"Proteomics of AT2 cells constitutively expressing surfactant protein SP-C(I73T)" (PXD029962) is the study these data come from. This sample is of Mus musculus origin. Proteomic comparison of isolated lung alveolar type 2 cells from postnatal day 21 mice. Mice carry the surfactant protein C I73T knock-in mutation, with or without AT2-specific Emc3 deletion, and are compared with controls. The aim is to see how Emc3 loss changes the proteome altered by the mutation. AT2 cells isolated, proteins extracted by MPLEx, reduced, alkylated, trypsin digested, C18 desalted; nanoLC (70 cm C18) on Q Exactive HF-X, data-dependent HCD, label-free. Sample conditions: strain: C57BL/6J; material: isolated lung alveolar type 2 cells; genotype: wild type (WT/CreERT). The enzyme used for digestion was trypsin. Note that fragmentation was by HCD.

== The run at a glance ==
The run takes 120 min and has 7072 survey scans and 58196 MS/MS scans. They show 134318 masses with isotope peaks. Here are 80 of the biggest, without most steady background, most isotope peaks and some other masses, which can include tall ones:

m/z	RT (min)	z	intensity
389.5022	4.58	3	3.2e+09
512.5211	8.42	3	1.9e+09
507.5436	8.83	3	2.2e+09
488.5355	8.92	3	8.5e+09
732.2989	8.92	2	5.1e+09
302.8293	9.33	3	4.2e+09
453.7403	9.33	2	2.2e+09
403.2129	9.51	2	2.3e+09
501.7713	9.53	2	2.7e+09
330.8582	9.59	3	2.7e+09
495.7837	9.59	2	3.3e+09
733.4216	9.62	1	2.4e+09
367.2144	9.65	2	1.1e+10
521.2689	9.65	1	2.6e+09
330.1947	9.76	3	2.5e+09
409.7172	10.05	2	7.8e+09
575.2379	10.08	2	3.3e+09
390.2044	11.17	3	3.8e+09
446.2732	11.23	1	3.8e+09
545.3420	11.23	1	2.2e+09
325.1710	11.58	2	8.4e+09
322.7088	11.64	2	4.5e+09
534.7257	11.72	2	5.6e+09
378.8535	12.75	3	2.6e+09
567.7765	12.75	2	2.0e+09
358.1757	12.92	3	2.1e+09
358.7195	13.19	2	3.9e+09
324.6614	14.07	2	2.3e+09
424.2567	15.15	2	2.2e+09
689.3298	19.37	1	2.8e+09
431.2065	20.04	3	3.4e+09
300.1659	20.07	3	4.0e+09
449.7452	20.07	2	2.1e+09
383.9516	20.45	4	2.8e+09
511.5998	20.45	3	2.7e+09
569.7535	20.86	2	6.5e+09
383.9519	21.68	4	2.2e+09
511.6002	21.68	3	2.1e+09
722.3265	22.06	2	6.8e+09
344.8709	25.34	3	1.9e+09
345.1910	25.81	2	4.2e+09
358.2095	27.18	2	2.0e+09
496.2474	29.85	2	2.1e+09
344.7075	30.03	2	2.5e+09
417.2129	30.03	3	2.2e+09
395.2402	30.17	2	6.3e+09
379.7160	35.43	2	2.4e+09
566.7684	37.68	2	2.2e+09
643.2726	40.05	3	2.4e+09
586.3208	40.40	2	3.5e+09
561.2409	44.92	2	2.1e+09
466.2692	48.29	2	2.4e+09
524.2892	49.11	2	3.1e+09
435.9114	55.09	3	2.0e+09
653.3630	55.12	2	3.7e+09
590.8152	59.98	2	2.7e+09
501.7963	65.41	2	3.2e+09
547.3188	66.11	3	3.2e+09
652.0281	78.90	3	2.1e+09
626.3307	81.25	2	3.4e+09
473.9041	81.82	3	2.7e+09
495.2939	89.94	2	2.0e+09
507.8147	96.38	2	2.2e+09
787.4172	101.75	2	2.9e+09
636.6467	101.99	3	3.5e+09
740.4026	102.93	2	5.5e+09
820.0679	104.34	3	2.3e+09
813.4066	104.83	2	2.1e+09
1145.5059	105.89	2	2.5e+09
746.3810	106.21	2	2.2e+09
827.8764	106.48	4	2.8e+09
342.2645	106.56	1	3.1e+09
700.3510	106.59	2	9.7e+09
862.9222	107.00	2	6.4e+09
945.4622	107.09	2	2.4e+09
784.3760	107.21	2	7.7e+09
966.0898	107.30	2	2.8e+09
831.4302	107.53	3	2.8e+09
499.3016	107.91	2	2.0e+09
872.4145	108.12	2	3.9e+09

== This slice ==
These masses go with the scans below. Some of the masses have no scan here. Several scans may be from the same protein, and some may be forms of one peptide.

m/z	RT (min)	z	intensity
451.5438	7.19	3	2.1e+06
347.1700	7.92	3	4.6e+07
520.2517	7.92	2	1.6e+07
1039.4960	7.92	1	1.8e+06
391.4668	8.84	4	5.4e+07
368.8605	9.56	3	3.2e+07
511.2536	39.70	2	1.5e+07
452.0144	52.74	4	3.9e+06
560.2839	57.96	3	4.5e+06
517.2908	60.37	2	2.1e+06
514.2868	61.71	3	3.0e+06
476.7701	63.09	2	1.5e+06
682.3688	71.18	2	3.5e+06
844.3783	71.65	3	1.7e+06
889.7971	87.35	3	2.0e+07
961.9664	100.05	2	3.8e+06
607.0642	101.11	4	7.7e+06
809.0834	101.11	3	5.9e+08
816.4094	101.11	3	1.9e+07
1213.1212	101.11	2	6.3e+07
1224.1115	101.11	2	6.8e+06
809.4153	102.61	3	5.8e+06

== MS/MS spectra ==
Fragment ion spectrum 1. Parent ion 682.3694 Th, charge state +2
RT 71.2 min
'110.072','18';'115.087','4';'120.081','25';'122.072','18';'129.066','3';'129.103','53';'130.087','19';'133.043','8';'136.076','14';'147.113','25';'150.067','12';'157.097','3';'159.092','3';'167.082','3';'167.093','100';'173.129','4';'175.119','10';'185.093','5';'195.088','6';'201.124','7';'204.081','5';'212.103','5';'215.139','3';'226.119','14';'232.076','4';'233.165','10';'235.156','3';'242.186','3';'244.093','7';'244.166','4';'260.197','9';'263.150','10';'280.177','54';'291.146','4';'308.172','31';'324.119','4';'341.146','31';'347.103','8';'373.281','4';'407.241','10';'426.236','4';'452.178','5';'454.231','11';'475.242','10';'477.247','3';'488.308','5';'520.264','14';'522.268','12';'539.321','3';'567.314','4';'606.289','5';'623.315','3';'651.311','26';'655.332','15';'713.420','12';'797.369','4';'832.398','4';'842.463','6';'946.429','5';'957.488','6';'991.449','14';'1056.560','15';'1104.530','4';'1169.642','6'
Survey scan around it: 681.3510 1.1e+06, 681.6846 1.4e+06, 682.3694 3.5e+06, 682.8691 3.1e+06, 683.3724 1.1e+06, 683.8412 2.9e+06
Match: none found

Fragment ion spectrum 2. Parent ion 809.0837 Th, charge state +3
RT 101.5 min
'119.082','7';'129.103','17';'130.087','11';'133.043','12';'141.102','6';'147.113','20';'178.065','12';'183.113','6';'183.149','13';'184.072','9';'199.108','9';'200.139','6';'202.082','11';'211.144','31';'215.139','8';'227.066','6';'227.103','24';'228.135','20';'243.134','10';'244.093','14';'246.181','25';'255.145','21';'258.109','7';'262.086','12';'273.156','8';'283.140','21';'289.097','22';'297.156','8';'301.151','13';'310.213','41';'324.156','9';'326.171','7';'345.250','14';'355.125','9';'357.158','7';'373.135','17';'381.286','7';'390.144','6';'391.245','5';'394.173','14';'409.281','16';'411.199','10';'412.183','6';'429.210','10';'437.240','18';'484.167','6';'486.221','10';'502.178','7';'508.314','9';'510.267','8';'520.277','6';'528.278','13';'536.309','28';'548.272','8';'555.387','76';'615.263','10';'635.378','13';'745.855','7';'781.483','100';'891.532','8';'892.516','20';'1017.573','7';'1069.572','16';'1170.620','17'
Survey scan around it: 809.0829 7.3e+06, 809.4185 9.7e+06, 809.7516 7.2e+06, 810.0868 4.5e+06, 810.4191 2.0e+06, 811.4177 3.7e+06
Match: GGSVQVLEDQELTC[Carbamidomethyl]QPEPLVVK (very high, 99%)
Source protein: Methanethiol oxidase (Selenbp1, P17563) (or a close relative)
Peak assignments:
147.11  y1
246.18  y2
345.25  y3
555.39  y5
781.48  y7
391.25  y7 2+
1069.57  y9
1170.62  y10
202.08  b3
301.15  b4
429.21  b5
528.28  b6
129.10  y1-H2O
130.09  y1-NH3
891.53  y8-H2O
892.52  y8-NH3
184.07  b3-H2O
283.14  b4-H2O
411.20  b5-H2O
412.18  b5-NH3
510.27  b6-H2O
273.16  a4
183.15  internal PL-CO
199.11  internal PE-CO
200.14  internal VQ-CO
211.14  internal PL
215.14  internal LT
227.10  internal PE
228.14  internal VQ
243.13  internal LE
244.09  internal DQ
258.11  internal QE
262.09  internal TC[Carbamidomethyl]
289.10  internal C[Carbamidomethyl]Q
310.21  internal PLV
324.16  internal PEP
355.13  internal EDQ-H2O
373.14  internal EDQ
390.14  internal TC[Carbamidomethyl]Q
409.28  internal PLVV
437.24  internal PEPL
486.22  internal LEDQ
502.18  internal EDQE
536.31  internal PEPLV
635.38  internal PEPLVV
133.04  imm(C(cam))

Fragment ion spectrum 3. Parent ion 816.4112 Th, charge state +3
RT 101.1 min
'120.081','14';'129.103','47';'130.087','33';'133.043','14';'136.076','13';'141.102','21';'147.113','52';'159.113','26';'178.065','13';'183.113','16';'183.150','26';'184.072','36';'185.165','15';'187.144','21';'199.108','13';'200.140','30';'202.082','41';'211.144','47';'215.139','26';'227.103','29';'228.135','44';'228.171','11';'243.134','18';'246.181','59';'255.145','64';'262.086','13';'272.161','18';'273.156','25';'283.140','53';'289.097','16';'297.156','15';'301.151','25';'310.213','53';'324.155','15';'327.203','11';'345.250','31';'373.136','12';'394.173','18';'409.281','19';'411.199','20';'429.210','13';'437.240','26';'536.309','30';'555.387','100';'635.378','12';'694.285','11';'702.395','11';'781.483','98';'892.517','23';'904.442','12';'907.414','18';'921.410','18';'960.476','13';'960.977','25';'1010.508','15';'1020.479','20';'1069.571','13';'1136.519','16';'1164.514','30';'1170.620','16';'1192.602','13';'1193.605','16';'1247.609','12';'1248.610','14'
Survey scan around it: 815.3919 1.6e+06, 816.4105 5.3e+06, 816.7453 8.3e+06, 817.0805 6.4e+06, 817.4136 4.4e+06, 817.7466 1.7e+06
Relative to scan 2, this peptide measures about 21.98 Da heavier. The peaks in common include that scan's b5, y1, y2, y3, y5, y7, y9 and y10.
Match: GGSVQVLEDQELTC[Carbamidomethyl]QPEPLVVK plus a sodium ion in place of a proton (+21.982 Da), site not determined (high, 90%)
Source protein: Methanethiol oxidase (Selenbp1, P17563) (or a close relative)
Peak assignments:
147.11  y1
246.18  y2
345.25  y3
555.39  y5
781.48  y7
1069.57  y9
1170.62  y10
960.48  y16 2+
202.08  b3
301.15  b4
429.21  b5
1164.51  b11
129.10  y1-H2O
130.09  y1-NH3
228.17  y2-H2O
892.52  y8-NH3
184.07  b3-H2O
283.14  b4-H2O
411.20  b5-H2O
273.16  a4
1136.52  a11
310.21  internal PLV
324.16  internal PEP
327.20  internal VQV
373.14  internal EDQ
409.28  internal PLVV
437.24  internal PEPL
536.31  internal PEPLV
635.38  internal PEPLVV
133.04  imm(C(cam))
960.98  y16 2+ 13C

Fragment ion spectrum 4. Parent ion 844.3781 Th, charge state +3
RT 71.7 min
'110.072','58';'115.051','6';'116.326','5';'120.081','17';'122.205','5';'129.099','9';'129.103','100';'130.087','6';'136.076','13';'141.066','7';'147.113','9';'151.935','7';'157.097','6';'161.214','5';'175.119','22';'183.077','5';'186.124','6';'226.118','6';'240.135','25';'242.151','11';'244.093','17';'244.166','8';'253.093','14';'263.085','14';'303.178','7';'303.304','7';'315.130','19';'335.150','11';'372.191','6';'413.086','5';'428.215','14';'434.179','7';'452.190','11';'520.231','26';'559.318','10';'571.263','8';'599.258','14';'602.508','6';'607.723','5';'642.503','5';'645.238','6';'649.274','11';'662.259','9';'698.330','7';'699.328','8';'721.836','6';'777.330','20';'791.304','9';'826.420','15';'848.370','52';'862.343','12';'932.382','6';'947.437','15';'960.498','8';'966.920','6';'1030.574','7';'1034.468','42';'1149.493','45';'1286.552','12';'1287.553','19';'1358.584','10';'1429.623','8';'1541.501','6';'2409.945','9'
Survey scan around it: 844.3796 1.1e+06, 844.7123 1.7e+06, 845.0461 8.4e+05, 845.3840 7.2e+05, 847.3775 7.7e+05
Match: C[Carbamidomethyl]FEKN[Ammonia-loss]EAIQAAHDSVAQEGQC[Carbamidomethyl]R (moderate, 65%)
Source protein: Ubiquitin carboxyl-terminal hydrolase isozyme L1 (Uchl1, Q9R0P9), if the peptide is right
Peak assignments:
175.12  y1
335.15  y2
520.23  y4
649.27  y5
777.33  y6
848.37  y7
947.44  y8
1034.47  y9
1149.49  y10
1286.55  y11
662.26  b5
791.30  b6
862.34  b7
645.24  b5-NH3
226.12  internal KN[Ammonia-loss]
242.15  internal IQ
253.09  internal HD
315.13  internal QEG
428.22  internal VAQE
110.07  imm(H)
120.08  imm(F)

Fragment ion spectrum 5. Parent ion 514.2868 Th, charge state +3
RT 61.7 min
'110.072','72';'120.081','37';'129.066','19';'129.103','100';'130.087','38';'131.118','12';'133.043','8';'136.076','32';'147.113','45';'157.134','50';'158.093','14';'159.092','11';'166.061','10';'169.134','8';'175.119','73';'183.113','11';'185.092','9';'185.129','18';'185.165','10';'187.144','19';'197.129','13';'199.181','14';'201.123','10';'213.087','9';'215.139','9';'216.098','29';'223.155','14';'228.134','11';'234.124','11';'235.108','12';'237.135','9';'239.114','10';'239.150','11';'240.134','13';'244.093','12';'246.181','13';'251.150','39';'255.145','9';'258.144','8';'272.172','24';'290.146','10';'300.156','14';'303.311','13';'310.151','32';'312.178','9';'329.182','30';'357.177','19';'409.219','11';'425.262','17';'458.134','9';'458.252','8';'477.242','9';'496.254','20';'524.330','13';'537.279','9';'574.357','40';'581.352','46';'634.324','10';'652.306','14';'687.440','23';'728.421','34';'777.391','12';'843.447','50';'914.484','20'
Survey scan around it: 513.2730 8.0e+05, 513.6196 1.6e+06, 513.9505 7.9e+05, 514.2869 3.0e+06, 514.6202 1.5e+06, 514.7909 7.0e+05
Match: ATHVGADTTLSQIVK (very high, 99%)
Source protein: Copper-transporting ATPase 1 (Atp7a, Q64430)
Peak assignments:
147.11  y1
246.18  y2
574.36  y5
687.44  y6
310.15  b3
409.22  b4
537.28  b6
652.31  b7
129.10  y1-H2O
130.09  y1-NH3
228.13  internal VGA
244.09  internal GAD
329.18  internal LSQ
110.07  imm(H)

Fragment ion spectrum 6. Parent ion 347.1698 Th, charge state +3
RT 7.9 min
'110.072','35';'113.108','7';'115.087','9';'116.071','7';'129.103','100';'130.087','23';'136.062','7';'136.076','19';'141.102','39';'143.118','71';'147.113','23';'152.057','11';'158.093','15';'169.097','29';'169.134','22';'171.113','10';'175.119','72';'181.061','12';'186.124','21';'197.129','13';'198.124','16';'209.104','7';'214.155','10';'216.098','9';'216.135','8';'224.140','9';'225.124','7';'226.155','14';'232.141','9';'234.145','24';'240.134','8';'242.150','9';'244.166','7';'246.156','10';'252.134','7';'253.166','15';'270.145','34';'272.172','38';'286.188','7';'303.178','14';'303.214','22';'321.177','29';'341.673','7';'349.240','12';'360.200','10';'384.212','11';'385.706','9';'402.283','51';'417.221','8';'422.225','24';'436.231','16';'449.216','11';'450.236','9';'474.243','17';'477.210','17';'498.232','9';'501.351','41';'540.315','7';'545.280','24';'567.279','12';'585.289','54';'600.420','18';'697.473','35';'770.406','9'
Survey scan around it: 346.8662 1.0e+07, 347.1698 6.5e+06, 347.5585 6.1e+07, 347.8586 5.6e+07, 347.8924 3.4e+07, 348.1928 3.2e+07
Match: EDIHAGGGGAR (very high, 99%)
Source protein: Heterogeneous nuclear ribonucleoprotein A0 (Hnrnpa0, Q9CX86)
Peak assignments:
175.12  y1
246.16  y2
303.18  y3
360.20  y4
417.22  y5
474.24  y6
545.28  y7
341.67  y8 2+
158.09  y1-NH3
477.21  b4-H2O
110.07  imm(H)
Likely co-fragmented peptide: SQKPVVVKR (3+), giving b2 216.10, y2 303.21, y3 402.28, y4 501.35, b5 540.32, y5 600.42, y6 697.47

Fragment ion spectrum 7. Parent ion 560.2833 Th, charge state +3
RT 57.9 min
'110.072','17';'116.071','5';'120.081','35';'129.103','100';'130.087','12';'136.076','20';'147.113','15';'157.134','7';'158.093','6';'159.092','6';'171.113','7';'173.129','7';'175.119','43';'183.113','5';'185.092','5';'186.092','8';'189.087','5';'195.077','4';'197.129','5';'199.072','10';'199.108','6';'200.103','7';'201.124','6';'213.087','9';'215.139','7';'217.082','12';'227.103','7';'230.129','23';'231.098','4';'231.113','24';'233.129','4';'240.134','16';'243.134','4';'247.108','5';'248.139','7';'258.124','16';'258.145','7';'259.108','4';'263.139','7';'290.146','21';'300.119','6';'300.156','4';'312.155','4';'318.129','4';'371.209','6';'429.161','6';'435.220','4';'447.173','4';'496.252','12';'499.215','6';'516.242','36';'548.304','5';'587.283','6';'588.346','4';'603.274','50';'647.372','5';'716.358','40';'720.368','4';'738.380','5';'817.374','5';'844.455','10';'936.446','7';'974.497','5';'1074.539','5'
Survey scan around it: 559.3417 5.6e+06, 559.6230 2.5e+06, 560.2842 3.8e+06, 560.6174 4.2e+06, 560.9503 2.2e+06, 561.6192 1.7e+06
Match: QFLSETEKLSPEDR (very high, 99%)
Source protein: Ubiquitin carboxyl-terminal hydrolase isozyme L1 (Uchl1, Q9R0P9)
Peak assignments:
175.12  y1
290.15  y2
516.24  y4
603.27  y5
716.36  y6
844.46  y7
1074.54  y9
158.09  y1-NH3
499.22  y4-NH3
258.12  b2-H2O
259.11  b2-NH3
371.21  b3-H2O
587.28  b5-H2O
817.37  b7-H2O
248.14  a2
300.12  internal SET-H2O
318.13  internal SET
429.16  internal SPED
447.17  internal SETE
120.08  imm(F)

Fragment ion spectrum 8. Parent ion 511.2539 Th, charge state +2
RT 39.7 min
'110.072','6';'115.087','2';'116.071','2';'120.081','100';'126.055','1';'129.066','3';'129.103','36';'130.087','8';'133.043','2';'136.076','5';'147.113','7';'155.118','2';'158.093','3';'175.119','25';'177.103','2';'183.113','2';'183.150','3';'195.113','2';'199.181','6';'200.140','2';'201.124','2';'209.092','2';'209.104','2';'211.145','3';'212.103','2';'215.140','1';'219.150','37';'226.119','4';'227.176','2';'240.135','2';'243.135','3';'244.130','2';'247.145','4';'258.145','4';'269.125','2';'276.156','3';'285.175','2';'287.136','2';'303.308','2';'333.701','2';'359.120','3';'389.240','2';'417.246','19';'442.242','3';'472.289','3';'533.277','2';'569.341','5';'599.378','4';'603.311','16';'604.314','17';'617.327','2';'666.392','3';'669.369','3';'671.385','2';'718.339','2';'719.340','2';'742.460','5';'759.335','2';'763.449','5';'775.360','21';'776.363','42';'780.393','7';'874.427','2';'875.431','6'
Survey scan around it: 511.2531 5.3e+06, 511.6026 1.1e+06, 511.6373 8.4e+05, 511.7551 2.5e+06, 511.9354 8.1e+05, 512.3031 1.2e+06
Match: FVGDADLER (very high, 99%)
Source protein: Catenin delta-1 (Ctnnd1, P30999)
Peak assignments:
175.12  y1
417.25  y3
603.31  y5
775.36  y7
874.43  y8
247.15  b2
718.34  b7
158.09  y1-NH3
287.14  y2-NH3
219.15  a2
215.14  internal LE-CO
243.14  internal LE
359.12  internal GDAD
120.08  imm(F)

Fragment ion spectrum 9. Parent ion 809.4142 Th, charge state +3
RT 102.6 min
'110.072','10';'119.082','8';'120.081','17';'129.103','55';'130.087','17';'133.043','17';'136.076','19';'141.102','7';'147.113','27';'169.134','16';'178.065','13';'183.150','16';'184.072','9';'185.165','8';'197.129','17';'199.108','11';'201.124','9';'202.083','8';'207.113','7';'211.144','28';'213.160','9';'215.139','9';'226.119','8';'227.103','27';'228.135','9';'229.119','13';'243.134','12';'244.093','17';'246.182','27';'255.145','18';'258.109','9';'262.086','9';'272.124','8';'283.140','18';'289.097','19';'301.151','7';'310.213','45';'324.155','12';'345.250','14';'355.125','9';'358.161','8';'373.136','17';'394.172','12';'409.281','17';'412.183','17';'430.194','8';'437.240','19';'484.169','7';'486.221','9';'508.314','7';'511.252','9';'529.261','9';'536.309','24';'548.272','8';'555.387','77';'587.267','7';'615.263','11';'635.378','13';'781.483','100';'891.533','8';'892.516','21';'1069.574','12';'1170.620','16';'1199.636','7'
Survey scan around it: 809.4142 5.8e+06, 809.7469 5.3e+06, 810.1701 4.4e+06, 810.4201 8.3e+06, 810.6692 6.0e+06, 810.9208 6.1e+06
Compared with scan 2, this peptide measures about 0.99 Da heavier. Recurring here: scan 2's b4, y1, y2, y3, y5, y7, y9 and y10. Shifted by that mass: that scan's b5 to 430.19, b6 to 529.26.
Match: GGSVQ[Deamidated]VLEDQELTC[Carbamidomethyl]QPEPLVVK (very high, 98%)
Source protein: Methanethiol oxidase (Selenbp1, P17563) (or a close relative)
Peak assignments:
147.11  y1
246.18  y2
345.25  y3
555.39  y5
781.48  y7
1069.57  y9
1170.62  y10
202.08  b3
301.15  b4
430.19  b5
529.26  b6
129.10  y1-H2O
130.09  y1-NH3
891.53  y8-H2O
892.52  y8-NH3
184.07  b3-H2O
283.14  b4-H2O
412.18  b5-H2O
511.25  b6-H2O
310.21  internal PLV
324.16  internal PEP
355.13  internal EDQ-H2O
358.16  internal LED
373.14  internal EDQ
409.28  internal PLVV
437.24  internal PEPL
486.22  internal LEDQ
536.31  internal PEPLV
635.38  internal PEPLVV
133.04  imm(C(cam))

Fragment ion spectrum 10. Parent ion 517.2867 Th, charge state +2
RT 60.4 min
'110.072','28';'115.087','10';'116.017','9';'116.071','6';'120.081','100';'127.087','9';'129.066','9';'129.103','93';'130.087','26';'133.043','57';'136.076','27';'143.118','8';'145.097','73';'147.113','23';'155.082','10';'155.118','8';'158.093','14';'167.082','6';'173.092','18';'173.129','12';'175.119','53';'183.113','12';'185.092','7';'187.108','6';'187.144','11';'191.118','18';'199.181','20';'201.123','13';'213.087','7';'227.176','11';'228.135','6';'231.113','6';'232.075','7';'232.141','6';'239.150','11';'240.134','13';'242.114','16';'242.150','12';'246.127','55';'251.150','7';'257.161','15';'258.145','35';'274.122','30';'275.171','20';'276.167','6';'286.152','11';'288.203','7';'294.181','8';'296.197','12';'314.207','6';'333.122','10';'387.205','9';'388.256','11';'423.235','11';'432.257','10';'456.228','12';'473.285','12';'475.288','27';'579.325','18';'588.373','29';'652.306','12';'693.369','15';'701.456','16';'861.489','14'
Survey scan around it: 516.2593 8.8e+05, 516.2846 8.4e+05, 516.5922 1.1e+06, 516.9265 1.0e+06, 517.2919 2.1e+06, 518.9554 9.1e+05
Match: TAC[Carbamidomethyl]ILSLQK (high, 90%)
Source protein: Golgb1 protein (Golgb1, B2RWW2)
Peak assignments:
147.11  y1
275.17  y2
388.26  y3
475.29  y4
588.37  y5
701.46  y6
861.49  y7
173.09  b2
333.12  b3
129.10  y1-H2O
130.09  y1-NH3
257.16  y2-H2O
258.15  y2-NH3
155.08  b2-H2O
145.10  a2
296.20  internal ILS-H2O
314.21  internal ILS
387.21  internal C[Carbamidomethyl]IL
133.04  imm(C(cam))

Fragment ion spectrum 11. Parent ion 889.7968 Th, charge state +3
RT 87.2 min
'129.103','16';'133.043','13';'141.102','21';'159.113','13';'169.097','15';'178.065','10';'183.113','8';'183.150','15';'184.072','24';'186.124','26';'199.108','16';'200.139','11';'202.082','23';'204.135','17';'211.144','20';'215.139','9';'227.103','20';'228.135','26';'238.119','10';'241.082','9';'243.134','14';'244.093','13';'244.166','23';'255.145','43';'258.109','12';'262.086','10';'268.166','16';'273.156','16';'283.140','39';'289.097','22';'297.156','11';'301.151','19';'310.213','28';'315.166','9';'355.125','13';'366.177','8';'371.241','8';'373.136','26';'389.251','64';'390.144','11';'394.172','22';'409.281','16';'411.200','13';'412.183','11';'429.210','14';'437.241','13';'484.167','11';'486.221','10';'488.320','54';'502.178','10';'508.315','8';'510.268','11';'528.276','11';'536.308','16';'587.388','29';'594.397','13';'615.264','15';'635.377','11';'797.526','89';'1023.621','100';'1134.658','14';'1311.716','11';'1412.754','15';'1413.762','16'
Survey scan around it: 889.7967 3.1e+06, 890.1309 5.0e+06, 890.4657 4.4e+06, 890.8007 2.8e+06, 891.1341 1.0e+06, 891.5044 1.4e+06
Relative to scan 2, this peptide measures about 242.14 Da heavier. Shared peaks include that scan's b3, b4, b5 and b6. Shifted by that mass: scan 2's y1 to 389.25 (y3 here), y2 to 488.32 (y4 here), y3 to 587.39 (y5 here), y5 to 797.53 (y7 here), y7 to 1023.62 (y9 here).
Match: GGSVQVLEDQELTC[Carbamidomethyl]QPEPLVVK[Carbamidomethyl]GK (moderate, 75%)
Source protein: Methanethiol oxidase (Selenbp1, P17563) (or a close relative), if the peptide is right
Peak assignments:
204.14  y2
389.25  y3
488.32  y4
587.39  y5
797.53  y7
1023.62  y9
1311.72  y11
1412.75  y12
202.08  b3
301.15  b4
429.21  b5
528.28  b6
129.10  y1-H2O
186.12  y2-H2O
371.24  y3-H2O
1134.66  y10-NH3
184.07  b3-H2O
283.14  b4-H2O
411.20  b5-H2O
412.18  b5-NH3
510.27  b6-H2O
273.16  a4
183.15  internal PL-CO
199.11  internal PE-CO
200.14  internal VQ-CO
211.14  internal PL
215.14  internal LT
227.10  internal PE
228.14  internal VQ
243.13  internal LE
244.09  internal DQ
258.11  internal QE
262.09  internal TC[Carbamidomethyl]
289.10  internal C[Carbamidomethyl]Q
297.16  internal SVQ-H2O
310.21  internal PLV
315.17  internal SVQ
355.13  internal EDQ-H2O
373.14  internal EDQ
390.14  internal TC[Carbamidomethyl]Q
409.28  internal PLVV
437.24  internal PEPL
486.22  internal LEDQ
502.18  internal EDQE
536.31  internal PEPLV
594.40  internal PLVVK[Carbamidomethyl]
635.38  internal PEPLVV
133.04  imm(C(cam))
1413.76  y12 13C

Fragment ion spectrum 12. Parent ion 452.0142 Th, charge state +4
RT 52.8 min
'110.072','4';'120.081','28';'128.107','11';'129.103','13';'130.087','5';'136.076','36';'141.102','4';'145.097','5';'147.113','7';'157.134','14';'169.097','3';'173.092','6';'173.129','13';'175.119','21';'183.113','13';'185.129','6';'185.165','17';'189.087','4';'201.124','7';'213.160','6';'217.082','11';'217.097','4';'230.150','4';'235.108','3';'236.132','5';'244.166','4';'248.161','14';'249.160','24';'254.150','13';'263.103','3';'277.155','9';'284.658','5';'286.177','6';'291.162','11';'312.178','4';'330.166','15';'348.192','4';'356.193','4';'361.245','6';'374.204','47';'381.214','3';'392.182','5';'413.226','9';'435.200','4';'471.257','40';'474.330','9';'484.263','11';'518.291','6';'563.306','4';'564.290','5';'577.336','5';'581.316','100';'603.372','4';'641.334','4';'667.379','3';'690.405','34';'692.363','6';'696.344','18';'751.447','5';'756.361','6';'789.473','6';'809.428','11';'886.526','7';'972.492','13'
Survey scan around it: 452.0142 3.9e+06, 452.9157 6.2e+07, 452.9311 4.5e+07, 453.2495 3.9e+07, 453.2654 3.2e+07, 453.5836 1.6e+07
Match: unassigned

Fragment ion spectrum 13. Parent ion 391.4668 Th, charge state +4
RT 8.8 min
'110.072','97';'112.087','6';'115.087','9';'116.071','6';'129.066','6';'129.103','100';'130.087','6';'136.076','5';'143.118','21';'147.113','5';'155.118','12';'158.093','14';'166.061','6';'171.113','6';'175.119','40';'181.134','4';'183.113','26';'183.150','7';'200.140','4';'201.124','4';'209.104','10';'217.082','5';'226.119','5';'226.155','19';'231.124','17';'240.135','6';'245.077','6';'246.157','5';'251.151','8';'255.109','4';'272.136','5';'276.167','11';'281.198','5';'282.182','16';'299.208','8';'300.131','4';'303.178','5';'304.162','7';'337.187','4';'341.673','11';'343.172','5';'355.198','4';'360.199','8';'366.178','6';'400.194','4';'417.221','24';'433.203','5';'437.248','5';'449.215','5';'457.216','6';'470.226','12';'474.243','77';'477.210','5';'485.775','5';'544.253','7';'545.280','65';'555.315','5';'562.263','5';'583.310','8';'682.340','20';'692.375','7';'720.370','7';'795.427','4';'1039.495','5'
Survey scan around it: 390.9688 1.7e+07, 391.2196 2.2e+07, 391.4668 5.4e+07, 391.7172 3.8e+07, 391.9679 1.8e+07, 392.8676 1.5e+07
Against scan 6, this peptide measures about 523.35 Da heavier. Recurring here: that scan's y1, y2, y3, y4, y5, y6, y7 and y8 2+.
Match: KAVPKEDIHAGGGGAR (very high, 99%)
Source protein: Heterogeneous nuclear ribonucleoprotein A0 (Hnrnpa0, Q9CX86)
Peak assignments:
175.12  y1
246.16  y2
303.18  y3
360.20  y4
417.22  y5
474.24  y6
545.28  y7
682.34  y8
341.67  y8 2+
795.43  y9
1039.50  y11
200.14  b2
299.21  b3
158.09  y1-NH3
343.17  y4-NH3
400.19  y5-NH3
457.22  y6-NH3
183.11  b2-NH3
281.20  b3-H2O
282.18  b3-NH3
129.07  internal AG
143.12  internal AV-CO
171.11  internal AV
209.10  internal HA
217.08  internal ED-CO
226.16  internal PK
245.08  internal ED
251.15  internal IH
337.19  internal PKE-H2O
355.20  internal PKE
366.18  internal DIH
470.23  internal PKED
583.31  internal PKEDI
720.37  internal PKEDIH
110.07  imm(H)
112.09  imm(R-NH3)

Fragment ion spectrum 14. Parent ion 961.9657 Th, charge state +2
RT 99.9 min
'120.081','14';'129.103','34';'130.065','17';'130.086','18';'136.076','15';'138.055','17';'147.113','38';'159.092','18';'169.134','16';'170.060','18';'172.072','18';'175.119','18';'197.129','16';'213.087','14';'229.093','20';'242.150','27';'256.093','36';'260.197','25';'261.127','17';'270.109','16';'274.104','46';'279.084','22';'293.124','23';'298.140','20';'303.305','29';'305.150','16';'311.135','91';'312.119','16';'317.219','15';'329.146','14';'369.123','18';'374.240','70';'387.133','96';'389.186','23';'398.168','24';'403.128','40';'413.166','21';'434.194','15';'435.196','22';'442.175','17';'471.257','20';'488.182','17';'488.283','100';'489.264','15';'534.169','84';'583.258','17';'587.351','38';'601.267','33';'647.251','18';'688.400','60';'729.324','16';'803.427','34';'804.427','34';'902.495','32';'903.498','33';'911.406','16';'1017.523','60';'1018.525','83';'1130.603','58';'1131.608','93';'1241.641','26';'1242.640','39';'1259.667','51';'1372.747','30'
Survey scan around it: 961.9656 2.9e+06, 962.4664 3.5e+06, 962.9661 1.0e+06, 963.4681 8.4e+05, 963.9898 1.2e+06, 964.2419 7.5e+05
Match: EGSMM[Oxidation]LQIDVDTVNGGLK (moderate, 70%); alternatively EGSM[Oxidation]MLQIDVDTVNGGLK (very low, 30%)
Source protein: Methanethiol oxidase (Selenbp1, P17563)
Peak assignments, assuming the first:
147.11  y1
260.20  y2
317.22  y3
374.24  y4
488.28  y5
587.35  y6
688.40  y7
803.43  y8
902.50  y9
1017.52  y10
1130.60  y11
274.10  b3
129.10  y1-H2O
130.09  y1-NH3
471.26  y5-NH3
1241.64  y12-NH3
256.09  b3-H2O
387.13  b4-H2O
488.18  b5-CH4SO
534.17  b5-H2O
601.27  b6-CH4SO
647.25  b6-H2O
729.32  b7-CH4SO
172.07  internal NG
229.09  internal NGG
242.15  internal LQ
261.13  internal M[Oxidation]L
279.08  internal MM[Oxidation]
389.19  internal M[Oxidation]LQ
804.43  y8 13C
903.50  y9 13C
1242.64  y12-NH3 13C

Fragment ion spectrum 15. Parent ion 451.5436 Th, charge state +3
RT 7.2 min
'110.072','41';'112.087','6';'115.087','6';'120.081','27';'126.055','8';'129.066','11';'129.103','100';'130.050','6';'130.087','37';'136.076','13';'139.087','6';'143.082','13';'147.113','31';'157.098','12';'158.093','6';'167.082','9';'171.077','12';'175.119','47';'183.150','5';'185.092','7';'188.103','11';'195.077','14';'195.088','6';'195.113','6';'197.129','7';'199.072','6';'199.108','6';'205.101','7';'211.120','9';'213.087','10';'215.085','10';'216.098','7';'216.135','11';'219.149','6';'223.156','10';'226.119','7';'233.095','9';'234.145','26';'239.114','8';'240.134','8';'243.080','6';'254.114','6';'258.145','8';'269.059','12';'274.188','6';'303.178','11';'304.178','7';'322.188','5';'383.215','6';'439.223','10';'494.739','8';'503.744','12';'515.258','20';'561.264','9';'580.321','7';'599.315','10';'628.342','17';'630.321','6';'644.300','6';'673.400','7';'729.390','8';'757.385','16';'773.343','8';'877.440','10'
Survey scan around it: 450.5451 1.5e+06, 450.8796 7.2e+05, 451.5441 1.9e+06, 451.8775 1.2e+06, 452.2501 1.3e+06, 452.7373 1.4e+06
Match: NTMETERQESK (very high, 99%)
Source protein: Golgb1 protein (Golgb1, B2RWW2)
Peak assignments:
147.11  y1
234.15  y2
877.44  y7
439.22  y7 2+
503.74  y8 2+
216.10  b2
129.10  y1-H2O
130.09  y1-NH3
216.14  y2-H2O
630.32  y5-NH3
494.74  y8-H2O 2+
199.07  b2-NH3
188.10  a2
515.26  internal TERQ
112.09  imm(R-NH3)

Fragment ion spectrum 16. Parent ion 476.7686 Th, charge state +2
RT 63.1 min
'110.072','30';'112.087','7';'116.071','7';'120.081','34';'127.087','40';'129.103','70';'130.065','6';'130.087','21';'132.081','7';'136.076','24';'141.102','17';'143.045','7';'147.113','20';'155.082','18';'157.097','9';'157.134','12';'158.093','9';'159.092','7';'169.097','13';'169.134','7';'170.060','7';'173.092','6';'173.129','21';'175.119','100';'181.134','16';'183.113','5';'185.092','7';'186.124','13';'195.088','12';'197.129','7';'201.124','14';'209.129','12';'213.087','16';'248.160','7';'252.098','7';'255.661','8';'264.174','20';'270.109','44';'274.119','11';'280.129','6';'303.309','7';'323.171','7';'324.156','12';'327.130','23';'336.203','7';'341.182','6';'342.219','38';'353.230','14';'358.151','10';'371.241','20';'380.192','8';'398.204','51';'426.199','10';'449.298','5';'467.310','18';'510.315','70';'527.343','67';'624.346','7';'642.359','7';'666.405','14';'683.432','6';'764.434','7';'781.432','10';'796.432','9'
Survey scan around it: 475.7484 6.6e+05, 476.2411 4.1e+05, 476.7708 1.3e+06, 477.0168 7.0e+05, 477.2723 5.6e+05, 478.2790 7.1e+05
Match: GPDGVPVRR (high, 90%)
Source protein: Glutathione peroxidase 1 (Gpx1, P11352)
Peak assignments:
175.12  y1
527.34  y4
264.17  y4 2+
683.43  y6
342.22  y6 2+
155.08  b2
270.11  b3
327.13  b4
426.20  b5
158.09  y1-NH3
510.32  y4-NH3
255.66  y4-NH3 2+
666.41  y6-NH3
781.43  y7-NH3
252.10  b3-H2O
127.09  a2
398.20  a5
129.10  internal GV-CO
157.10  internal GV
169.13  internal VP-CO
185.09  internal PD-CO
197.13  internal VP
213.09  internal PD
353.23  internal PVR
112.09  imm(R-NH3)

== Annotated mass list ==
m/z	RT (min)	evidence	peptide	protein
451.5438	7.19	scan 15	NTMETERQESK	Golgb1
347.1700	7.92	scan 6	EDIHAGGGGAR	Hnrnpa0
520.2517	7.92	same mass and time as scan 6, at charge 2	EDIHAGGGGAR	Hnrnpa0
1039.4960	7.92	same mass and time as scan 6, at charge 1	EDIHAGGGGAR	Hnrnpa0
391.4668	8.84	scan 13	KAVPKEDIHAGGGGAR	Hnrnpa0
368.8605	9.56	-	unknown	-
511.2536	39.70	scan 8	FVGDADLER	Ctnnd1
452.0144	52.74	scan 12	unknown	-
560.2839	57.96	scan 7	QFLSETEKLSPEDR	Uchl1
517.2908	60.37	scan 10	TAC[Carbamidomethyl]ILSLQK	Golgb1
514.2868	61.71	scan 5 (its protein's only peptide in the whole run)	ATHVGADTTLSQIVK	Atp7a (rests on one peptide)
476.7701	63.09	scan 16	GPDGVPVRR	Gpx1
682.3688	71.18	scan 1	unknown	-
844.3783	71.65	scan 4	C[Carbamidomethyl]FEKN[Ammonia-loss]EAIQAAHDSVAQEGQC[Carbamidomethyl]R (uncertain)	Uchl1, if the peptide is right
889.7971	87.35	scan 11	GGSVQVLEDQELTC[Carbamidomethyl]QPEPLVVK[Carbamidomethyl]GK (uncertain)	Selenbp1 (or a close relative), if the peptide is right
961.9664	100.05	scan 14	EGSMM[Oxidation]LQIDVDTVNGGLK (site uncertain)	Selenbp1
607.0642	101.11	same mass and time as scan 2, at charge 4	GGSVQVLEDQELTC[Carbamidomethyl]QPEPLVVK	Selenbp1 (or a close relative)
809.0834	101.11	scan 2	GGSVQVLEDQELTC[Carbamidomethyl]QPEPLVVK	Selenbp1 (or a close relative)
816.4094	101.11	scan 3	GGSVQVLEDQELTC[Carbamidomethyl]QPEPLVVK with a sodium ion in place of a proton (+21.982 Da); the site is not settled	Selenbp1 (or a close relative)
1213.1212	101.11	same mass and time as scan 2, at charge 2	GGSVQVLEDQELTC[Carbamidomethyl]QPEPLVVK	Selenbp1 (or a close relative)
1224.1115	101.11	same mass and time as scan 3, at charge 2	GGSVQVLEDQELTC[Carbamidomethyl]QPEPLVVK, carrying a sodium ion in place of a proton (+21.982 Da) at an undetermined site	Selenbp1 (or a close relative)
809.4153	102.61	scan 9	GGSVQ[Deamidated]VLEDQELTC[Carbamidomethyl]QPEPLVVK	Selenbp1 (or a close relative)

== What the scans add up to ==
- Scans 2, 3, 9 and 14: 2 peptides of Methanethiol oxidase (Selenbp1, P17563). These scans cover residues 358-379 and 420-437 of its 472 residues. 1 of the peptides could also come from a close relative. Scan 11 may belong here too.
- Scans 6 and 13: 2 peptides of Heterogeneous nuclear ribonucleoprotein A0 (Hnrnpa0, Q9CX86). These scans cover residues 172-187 of its 305 residues.
- Scans 10 and 15: 2 peptides of Golgb1 protein (Golgb1, B2RWW2). These scans cover residues 316-326 and 386-394 of its 3238 residues.